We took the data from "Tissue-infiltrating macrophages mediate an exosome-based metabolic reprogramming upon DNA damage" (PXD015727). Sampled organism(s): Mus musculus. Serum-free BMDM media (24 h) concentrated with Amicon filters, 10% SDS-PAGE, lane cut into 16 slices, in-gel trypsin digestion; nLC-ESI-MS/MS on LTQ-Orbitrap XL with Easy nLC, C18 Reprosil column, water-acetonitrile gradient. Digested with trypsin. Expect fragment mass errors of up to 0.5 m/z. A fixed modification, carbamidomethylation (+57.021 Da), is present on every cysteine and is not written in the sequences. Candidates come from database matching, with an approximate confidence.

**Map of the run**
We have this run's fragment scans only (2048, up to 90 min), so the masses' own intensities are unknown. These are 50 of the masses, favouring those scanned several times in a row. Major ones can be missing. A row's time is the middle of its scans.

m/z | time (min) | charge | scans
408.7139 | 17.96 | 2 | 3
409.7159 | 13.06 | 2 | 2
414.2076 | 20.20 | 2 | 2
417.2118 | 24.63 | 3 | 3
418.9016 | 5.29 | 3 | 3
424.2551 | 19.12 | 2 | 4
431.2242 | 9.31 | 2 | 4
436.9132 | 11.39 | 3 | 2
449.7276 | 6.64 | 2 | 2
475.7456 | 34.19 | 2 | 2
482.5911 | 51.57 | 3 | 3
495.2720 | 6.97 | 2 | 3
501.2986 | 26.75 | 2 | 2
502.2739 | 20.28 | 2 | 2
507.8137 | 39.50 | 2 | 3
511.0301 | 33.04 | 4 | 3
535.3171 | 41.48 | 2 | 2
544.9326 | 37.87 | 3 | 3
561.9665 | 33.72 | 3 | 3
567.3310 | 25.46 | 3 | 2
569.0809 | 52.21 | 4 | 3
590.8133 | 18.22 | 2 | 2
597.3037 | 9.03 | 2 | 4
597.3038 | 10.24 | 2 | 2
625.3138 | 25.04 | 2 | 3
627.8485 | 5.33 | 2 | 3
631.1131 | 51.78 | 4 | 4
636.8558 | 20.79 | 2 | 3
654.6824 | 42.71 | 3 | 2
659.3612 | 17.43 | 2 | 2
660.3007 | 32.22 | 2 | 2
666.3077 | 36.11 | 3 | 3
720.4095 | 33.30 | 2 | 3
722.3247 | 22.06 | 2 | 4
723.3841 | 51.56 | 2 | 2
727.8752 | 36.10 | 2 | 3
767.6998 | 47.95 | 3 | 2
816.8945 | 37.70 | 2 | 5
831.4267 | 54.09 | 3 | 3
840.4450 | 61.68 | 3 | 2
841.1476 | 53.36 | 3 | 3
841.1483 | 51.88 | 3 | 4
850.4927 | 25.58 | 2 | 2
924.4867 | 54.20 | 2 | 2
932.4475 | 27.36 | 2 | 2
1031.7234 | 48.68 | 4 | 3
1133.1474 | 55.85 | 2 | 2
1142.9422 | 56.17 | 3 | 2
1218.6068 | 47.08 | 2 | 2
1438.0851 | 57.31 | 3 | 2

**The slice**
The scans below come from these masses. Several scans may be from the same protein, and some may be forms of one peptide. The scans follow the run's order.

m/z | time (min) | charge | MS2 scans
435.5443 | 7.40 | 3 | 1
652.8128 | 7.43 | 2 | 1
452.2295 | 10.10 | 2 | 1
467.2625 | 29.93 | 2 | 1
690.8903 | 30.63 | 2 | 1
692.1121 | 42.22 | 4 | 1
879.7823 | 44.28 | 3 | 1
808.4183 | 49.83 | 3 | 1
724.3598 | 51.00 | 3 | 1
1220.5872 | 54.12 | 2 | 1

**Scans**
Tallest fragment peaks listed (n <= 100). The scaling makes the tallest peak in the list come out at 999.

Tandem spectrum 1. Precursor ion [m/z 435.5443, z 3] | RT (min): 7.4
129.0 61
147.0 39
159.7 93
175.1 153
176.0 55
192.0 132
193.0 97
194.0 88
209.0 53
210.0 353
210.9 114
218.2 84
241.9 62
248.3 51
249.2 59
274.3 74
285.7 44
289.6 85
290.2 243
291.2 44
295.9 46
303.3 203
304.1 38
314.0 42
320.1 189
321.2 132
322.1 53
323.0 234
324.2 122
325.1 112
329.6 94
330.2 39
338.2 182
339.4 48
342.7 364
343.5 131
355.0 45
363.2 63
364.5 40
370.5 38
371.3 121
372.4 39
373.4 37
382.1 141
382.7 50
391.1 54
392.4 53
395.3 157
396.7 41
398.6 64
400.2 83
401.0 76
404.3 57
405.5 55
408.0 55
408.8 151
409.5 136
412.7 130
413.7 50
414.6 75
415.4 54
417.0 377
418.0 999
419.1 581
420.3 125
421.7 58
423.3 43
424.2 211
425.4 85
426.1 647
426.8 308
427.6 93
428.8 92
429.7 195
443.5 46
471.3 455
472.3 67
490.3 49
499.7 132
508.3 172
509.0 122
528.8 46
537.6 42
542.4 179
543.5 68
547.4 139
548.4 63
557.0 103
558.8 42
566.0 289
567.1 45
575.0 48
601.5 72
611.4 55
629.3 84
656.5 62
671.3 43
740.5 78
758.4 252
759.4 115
What each peak is: y1 (175.1); y2 (290.2); y10³⁺ (417.0); y7²⁺ (418.0); prec-H2O³⁺ (429.7); b4 (471.3); b4 13C (472.3); b9²⁺ (508.3); b5 (542.4); b5 13C (543.5); y4 (547.4); y4 13C (548.4); b10-H2O²⁺ (557.0); b10²⁺ (566.0); b6 (629.3); b7 (758.4); b7 13C (759.4)
Best match: GRQEASEKEDR (confidence 99%)

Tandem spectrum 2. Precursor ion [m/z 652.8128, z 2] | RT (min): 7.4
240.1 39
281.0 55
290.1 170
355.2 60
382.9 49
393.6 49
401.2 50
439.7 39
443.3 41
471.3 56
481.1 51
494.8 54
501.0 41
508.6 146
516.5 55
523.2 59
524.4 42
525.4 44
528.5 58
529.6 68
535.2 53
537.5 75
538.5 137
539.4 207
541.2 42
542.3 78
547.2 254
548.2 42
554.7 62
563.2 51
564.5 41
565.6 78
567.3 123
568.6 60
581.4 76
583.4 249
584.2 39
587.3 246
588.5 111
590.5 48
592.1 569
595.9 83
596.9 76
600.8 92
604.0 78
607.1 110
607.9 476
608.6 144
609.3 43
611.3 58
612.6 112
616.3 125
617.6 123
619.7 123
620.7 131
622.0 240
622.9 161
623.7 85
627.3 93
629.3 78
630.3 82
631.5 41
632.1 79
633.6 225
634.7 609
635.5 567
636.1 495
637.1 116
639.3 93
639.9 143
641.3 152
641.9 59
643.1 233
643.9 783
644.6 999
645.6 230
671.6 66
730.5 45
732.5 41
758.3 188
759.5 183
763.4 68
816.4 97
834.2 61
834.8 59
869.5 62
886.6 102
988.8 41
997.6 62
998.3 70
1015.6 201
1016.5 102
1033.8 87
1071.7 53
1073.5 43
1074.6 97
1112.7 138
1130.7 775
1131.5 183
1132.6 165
Same neutral mass as scan 1, in a different charge state and at about the same time. The peaks in common include that scan's b4, b5, b6, b7, y2 and y4.
What each peak is: y2 (290.1); y3-H2O (401.2); a4 (443.3); b4 (471.3); b5-NH3 (525.4); b5 (542.3); y4 (547.2); y4 13C (548.2); b6-H2O (611.3); b6 (629.3); prec-H2O²⁺ (643.9); prec-NH3²⁺ (644.6); b7 (758.3); y6 (763.4); y7-H2O (816.4); b8-NH3 (869.5); b8 (886.6); b9-H2O (997.6); b9 (1015.6); b9 13C (1016.5); y9-H2O (1073.5); b10 (1130.7); b10 13C (1131.5)
Best match: GRQEASEKEDR (confidence 99%)

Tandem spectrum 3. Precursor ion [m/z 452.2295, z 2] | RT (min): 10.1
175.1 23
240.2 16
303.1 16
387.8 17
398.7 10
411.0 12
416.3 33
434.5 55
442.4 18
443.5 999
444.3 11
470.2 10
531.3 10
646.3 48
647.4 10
What each peak is: y1 (175.1); y3 (416.3); prec-H2O²⁺ (443.5); b4-H2O (470.2); y5 (646.3); y5 13C (647.4)
Best match: EKDDIQR (confidence 90%)

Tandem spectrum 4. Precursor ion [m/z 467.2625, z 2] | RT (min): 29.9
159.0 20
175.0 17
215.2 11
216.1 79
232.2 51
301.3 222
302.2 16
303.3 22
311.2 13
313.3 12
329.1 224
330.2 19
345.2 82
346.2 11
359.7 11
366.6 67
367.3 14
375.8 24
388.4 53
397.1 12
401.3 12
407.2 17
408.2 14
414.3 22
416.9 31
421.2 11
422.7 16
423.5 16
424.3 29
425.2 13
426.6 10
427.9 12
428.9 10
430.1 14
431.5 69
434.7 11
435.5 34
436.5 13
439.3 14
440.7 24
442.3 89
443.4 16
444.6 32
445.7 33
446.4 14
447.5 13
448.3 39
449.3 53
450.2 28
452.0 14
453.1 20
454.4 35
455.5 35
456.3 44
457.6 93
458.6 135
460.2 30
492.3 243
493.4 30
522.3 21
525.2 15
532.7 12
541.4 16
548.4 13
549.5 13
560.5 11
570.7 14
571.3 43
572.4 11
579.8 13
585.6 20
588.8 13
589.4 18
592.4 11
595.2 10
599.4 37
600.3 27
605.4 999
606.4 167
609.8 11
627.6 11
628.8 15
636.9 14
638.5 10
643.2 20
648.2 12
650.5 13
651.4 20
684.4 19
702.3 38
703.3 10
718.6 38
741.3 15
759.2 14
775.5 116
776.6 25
What each peak is: b3 (216.1); y2 (232.2); a4 (301.3); y5²⁺ (303.3); y3 (345.2); y7²⁺ (388.4); a5 (414.3); y8²⁺ (416.9); b5-H2O (424.3); b5 (442.3); b5 13C (443.4); prec-H2O²⁺ (458.6); y4 (492.3); y4 13C (493.4); b6-H2O (571.3); b6-H2O 13C (572.4); y5 (605.4); y5 13C (606.4); b7 (702.3); b7 13C (703.3); y6 (718.6); y7 (775.5); y7 13C (776.6)
Best match: TGGIIM(+15.99)LGR (confidence 99%)

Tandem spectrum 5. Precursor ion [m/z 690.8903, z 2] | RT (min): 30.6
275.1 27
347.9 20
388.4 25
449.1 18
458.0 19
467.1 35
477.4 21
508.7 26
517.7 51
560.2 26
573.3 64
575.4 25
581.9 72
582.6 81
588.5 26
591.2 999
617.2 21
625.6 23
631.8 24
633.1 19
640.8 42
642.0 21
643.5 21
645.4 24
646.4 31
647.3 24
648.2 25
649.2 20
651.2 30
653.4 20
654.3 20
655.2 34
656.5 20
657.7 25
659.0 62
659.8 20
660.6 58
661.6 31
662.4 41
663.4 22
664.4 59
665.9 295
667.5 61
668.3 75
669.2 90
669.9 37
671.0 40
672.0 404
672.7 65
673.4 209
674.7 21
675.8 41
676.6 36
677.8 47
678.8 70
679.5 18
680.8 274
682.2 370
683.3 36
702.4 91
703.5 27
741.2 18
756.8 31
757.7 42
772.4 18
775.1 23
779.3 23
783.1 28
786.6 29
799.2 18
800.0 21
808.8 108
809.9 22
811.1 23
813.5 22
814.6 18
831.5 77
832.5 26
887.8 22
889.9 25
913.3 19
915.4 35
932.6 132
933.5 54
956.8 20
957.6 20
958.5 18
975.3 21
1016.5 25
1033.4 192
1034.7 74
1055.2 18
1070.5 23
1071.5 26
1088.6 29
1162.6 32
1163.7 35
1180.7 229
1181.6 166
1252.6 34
What each peak is: y2 (275.1); y3 (388.4); y5 (588.5); y10²⁺ (591.2); prec-H2O²⁺ (682.2); y6 (702.4); y6 13C (703.5); y7-H2O (813.5); y7 (831.5); y7 13C (832.5); y8 (932.6); y8 13C (933.5); y9 (1033.4); b10-H2O (1088.6); y10-H2O (1162.6); y10-NH3 (1163.7); y10 (1180.7); y10 13C (1181.6)
Best match: TVFTTENSILKK (confidence 99%)

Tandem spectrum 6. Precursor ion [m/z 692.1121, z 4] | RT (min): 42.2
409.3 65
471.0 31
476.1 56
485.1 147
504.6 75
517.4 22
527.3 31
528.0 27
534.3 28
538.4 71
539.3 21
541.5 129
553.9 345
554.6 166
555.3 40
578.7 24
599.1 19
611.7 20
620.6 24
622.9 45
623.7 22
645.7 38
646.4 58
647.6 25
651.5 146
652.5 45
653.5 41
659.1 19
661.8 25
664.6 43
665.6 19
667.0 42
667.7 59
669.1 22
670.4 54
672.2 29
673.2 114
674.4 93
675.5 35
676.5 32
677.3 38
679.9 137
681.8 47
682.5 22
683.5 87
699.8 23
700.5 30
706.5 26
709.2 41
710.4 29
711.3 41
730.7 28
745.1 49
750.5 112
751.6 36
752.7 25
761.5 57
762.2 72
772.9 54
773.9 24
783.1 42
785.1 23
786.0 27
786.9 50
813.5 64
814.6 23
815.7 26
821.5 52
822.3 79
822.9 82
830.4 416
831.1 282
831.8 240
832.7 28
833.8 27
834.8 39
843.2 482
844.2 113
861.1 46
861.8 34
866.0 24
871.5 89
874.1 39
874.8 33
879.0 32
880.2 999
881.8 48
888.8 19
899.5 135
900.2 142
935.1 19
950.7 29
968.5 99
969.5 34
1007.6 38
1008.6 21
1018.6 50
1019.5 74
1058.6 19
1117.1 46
What each peak is: y3 (409.3); b9²⁺ (485.1); b5 (534.3); y4 (538.4); y4 13C (539.3); b10²⁺ (541.5); y9²⁺ (553.9); y5 (651.5); y5 13C (652.5); y6 (750.5); y6 13C (751.6); b15²⁺ (830.4); y14²⁺ (843.2); b16²⁺ or y23³⁺ (880.2); y15²⁺ (899.5); b9 or y16²⁺ (968.5); y8 (1007.6)
Best match: KGSFNPVTHIYTAQDVKEVIEYAR (confidence 99%)

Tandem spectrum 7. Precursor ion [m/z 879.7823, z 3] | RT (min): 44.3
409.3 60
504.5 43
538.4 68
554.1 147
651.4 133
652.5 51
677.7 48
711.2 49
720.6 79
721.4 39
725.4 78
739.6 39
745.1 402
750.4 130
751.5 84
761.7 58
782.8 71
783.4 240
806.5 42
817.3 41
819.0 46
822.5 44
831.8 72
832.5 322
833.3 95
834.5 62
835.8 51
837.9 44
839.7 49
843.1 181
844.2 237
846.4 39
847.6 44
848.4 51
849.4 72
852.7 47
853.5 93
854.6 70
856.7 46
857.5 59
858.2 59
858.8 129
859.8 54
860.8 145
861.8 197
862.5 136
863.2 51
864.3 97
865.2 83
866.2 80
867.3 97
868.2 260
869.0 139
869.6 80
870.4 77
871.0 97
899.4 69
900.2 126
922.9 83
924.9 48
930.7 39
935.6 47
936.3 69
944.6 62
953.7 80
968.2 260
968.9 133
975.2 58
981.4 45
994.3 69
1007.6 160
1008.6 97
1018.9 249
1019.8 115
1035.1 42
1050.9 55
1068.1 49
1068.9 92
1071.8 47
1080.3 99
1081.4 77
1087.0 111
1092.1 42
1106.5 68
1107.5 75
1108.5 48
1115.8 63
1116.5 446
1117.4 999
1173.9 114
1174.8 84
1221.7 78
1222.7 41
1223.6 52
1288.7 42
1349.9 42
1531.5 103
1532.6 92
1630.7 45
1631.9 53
Relative to scan 6, this peptide measures about 128.09 Da lighter. The peaks in common include scan 6's y3, y4, y5, y6, y8, y14²⁺ and y15²⁺.
What each peak is: y3 (409.3); y4 (538.4); y5 (651.4); y5 13C (652.5); y19³⁺ (745.1); y6 (750.4); y14²⁺ (843.1); y22³⁺ (860.8); y7-NH3 (862.5); b16-H2O²⁺ (871.0); y15²⁺ (899.4); b17²⁺ (944.6); y16²⁺ (968.2); y8 (1007.6); y8 13C (1008.6); y17²⁺ (1018.9); y18²⁺ (1068.1); y19²⁺ or b10 (1116.5); y20²⁺ (1173.9); y10 (1221.7); y10 13C (1222.7); b12 (1288.7); b15 (1630.7); b15 13C (1631.9)
Best match: GSFNPVTHIYTAQDVKEVIEYAR (confidence 99%)

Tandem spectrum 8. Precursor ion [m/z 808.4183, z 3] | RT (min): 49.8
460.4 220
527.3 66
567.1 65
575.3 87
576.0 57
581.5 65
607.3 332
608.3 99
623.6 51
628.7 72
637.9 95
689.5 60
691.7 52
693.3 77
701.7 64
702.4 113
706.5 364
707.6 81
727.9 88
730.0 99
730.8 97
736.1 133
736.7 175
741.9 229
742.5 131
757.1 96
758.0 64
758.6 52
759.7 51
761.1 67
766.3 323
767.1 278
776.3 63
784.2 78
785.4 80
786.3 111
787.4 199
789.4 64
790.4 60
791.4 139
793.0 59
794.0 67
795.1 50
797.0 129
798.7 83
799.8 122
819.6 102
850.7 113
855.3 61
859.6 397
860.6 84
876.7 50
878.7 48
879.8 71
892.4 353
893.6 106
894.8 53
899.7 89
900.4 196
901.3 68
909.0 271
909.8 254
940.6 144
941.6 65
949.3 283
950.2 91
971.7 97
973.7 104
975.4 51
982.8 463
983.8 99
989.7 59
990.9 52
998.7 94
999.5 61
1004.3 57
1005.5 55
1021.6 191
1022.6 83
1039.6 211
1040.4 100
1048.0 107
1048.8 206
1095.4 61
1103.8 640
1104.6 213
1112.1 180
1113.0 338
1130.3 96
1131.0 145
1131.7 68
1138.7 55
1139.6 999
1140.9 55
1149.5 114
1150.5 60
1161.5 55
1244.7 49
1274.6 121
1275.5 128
What each peak is: y4 (460.4); b11²⁺ (581.5); y5 (607.3); y5 13C (608.3); b12²⁺ (637.9); y6 (706.5); y6 13C (707.6); b14²⁺ (766.3); b15²⁺ (859.6); y7 (892.4); y7 13C (893.6); y16²⁺ (949.3); b17-H2O²⁺ (973.7); b17²⁺ (982.8); y17²⁺ (998.7); y8 (1021.6); y8 13C (1022.6); b19²⁺ (1103.8); y19²⁺ (1112.1); b20-H2O²⁺ (1130.3); y9 (1149.5); y9 13C (1150.5); y10-H2O (1244.7)
Best match: TVQVVPHITDAIQEWVM(+15.99)NQAK (confidence 99%)

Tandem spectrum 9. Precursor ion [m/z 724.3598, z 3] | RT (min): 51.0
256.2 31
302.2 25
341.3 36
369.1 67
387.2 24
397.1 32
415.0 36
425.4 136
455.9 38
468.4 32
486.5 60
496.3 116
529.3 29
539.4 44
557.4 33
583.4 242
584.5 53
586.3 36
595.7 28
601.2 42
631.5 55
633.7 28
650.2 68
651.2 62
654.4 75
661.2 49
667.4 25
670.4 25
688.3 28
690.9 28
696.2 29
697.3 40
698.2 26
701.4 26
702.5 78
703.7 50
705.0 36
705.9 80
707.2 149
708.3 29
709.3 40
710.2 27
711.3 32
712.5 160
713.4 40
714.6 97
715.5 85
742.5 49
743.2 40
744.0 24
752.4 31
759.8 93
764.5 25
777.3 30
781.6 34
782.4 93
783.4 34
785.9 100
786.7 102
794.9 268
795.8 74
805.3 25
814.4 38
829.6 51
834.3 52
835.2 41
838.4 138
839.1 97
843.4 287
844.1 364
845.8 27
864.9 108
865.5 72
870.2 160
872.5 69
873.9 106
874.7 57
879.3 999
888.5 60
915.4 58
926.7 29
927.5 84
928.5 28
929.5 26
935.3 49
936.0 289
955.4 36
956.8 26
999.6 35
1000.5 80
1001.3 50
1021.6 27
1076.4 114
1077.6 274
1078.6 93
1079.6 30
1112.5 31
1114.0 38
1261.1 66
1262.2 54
What each peak is: b3 (302.2); y3 (425.4); y4 (496.3); y5 (583.4); y5 13C (584.5); y6 (654.4); b7-H2O (670.4); b7 (688.3); y12²⁺ (707.2); y13²⁺ (742.5); b14²⁺ (759.8); y7 (782.4); y7 13C (783.4); y14²⁺ or b15-H2O²⁺ (785.9); b15²⁺ (794.9); b16²⁺ (838.4); y15²⁺ (843.4); b17-H2O²⁺ (864.9); y16-H2O²⁺ (870.2); b9 (872.5); b17²⁺ (873.9); y16²⁺ (879.3); y18²⁺ (1000.5)
Best match: GDELADSALEIFKQASAYSR (confidence 99%)

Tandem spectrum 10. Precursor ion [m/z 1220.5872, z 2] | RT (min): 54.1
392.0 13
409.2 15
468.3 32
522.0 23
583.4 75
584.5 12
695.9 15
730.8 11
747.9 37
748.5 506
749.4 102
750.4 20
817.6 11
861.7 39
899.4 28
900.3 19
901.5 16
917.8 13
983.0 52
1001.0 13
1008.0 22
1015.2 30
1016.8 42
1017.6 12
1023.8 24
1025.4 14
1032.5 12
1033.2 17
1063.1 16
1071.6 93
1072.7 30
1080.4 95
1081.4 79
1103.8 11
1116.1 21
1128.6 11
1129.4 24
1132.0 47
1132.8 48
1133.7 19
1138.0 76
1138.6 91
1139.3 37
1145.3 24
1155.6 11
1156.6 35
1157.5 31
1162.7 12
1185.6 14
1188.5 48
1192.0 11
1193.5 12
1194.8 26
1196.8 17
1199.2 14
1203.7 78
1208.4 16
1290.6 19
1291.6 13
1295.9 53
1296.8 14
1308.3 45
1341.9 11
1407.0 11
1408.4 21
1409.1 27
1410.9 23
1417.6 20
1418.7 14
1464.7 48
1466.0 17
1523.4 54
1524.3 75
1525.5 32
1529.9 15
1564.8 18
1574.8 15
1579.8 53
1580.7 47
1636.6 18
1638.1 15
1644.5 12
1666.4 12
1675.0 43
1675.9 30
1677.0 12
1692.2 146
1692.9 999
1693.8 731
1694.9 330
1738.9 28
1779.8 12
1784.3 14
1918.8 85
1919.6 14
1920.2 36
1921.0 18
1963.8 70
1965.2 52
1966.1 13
What each peak is: y6 (748.5); y6 13C (749.4); y7 (861.7); b9-H2O (899.4); b9-H2O 13C (900.3); b19-H2O²⁺ (1071.6); b19²⁺ (1080.4); y9 (1132.8); y9 13C (1133.7); y19²⁺ (1156.6); y10 (1295.9); y10 13C (1296.8); b13 (1464.7); b14 (1579.8); b14 13C (1580.7); b15-H2O (1675.0); b15 (1692.9); b15 13C (1693.8); b17 (1918.8); b17 13C (1919.6)
Best match: GAFSNPETLDLYRDIPELQDF (confidence 99%)

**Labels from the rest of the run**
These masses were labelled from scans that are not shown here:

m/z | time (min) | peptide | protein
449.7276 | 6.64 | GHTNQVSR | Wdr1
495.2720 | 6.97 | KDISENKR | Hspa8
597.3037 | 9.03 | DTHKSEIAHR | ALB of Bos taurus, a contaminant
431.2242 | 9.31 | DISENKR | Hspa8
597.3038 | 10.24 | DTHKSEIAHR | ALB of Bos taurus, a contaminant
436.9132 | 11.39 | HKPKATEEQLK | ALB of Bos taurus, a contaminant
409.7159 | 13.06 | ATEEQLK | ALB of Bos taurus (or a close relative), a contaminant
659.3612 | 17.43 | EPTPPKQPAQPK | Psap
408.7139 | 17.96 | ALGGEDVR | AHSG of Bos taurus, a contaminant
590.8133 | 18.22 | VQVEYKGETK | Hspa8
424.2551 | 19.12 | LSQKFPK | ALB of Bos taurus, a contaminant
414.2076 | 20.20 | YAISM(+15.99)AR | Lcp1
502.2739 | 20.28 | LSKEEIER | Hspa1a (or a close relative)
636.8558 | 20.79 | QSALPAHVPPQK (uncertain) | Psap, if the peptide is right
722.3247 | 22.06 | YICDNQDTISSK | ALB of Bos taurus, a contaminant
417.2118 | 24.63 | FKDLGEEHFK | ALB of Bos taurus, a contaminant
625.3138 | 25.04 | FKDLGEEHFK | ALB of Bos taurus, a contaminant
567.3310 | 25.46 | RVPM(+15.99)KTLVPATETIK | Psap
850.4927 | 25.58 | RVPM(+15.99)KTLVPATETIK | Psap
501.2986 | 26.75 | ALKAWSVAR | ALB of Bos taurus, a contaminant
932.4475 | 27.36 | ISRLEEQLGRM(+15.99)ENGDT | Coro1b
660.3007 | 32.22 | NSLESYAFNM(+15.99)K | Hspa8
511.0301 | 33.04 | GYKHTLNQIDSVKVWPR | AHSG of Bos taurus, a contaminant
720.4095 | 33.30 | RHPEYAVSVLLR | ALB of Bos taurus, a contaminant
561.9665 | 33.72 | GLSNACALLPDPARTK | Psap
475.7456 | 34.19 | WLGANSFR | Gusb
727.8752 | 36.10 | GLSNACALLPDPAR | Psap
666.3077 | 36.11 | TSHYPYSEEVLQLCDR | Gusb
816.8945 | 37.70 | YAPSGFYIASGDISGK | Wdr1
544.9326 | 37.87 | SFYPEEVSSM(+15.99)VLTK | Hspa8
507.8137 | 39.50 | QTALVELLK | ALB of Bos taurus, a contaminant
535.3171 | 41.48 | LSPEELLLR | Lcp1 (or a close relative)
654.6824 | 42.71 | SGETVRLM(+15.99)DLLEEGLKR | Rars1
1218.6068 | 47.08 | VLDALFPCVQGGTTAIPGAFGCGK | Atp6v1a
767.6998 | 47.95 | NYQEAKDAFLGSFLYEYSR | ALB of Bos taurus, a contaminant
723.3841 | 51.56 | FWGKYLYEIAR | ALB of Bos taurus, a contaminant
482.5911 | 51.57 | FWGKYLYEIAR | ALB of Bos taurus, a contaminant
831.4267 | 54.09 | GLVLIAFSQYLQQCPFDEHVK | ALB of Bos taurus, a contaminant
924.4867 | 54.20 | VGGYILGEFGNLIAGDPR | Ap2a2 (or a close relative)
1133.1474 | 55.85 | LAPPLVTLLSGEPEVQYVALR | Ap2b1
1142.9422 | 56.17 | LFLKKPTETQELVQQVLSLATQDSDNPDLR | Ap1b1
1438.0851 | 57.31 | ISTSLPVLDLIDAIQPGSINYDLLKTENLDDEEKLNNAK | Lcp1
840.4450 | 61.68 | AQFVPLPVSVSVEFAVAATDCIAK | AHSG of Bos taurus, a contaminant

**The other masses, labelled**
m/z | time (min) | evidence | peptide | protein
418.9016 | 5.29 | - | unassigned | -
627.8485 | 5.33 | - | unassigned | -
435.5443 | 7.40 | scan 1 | GRQEASEKEDR | Lrrc47
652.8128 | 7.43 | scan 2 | GRQEASEKEDR | Lrrc47
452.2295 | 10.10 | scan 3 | EKDDIQR | Lcp1
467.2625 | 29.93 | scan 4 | TGGIIM(+15.99)LGR | Aacs
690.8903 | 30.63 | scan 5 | TVFTTENSILKK | Ctps2
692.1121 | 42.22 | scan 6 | KGSFNPVTHIYTAQDVKEVIEYAR | Hexa
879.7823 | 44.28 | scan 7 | GSFNPVTHIYTAQDVKEVIEYAR | Hexa
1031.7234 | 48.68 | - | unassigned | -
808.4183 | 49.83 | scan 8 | TVQVVPHITDAIQEWVM(+15.99)NQAK | Ctps2
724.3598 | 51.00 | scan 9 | GDELADSALEIFKQASAYSR | Tgfbi
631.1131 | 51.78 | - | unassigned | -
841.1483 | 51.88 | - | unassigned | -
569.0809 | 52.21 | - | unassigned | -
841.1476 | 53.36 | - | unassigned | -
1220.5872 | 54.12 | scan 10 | GAFSNPETLDLYRDIPELQDF | Aacs

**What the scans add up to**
- Scans 4 and 10: 2 peptides of Acetoacetyl-CoA synthetase (Aacs, Q9D2R0). These scans cover residues 531-539 and 652-672 of its 672 residues.
- Scans 5 and 8: 2 peptides of CTP synthase 2 (Ctps2, P70303). These scans cover residues 110-130 and 455-466 of its 586 residues.
- Scans 6 and 7: 2 peptides of Beta-hexosaminidase subunit alpha (Hexa, P29416). These scans cover residues 224-247 of its 528 residues.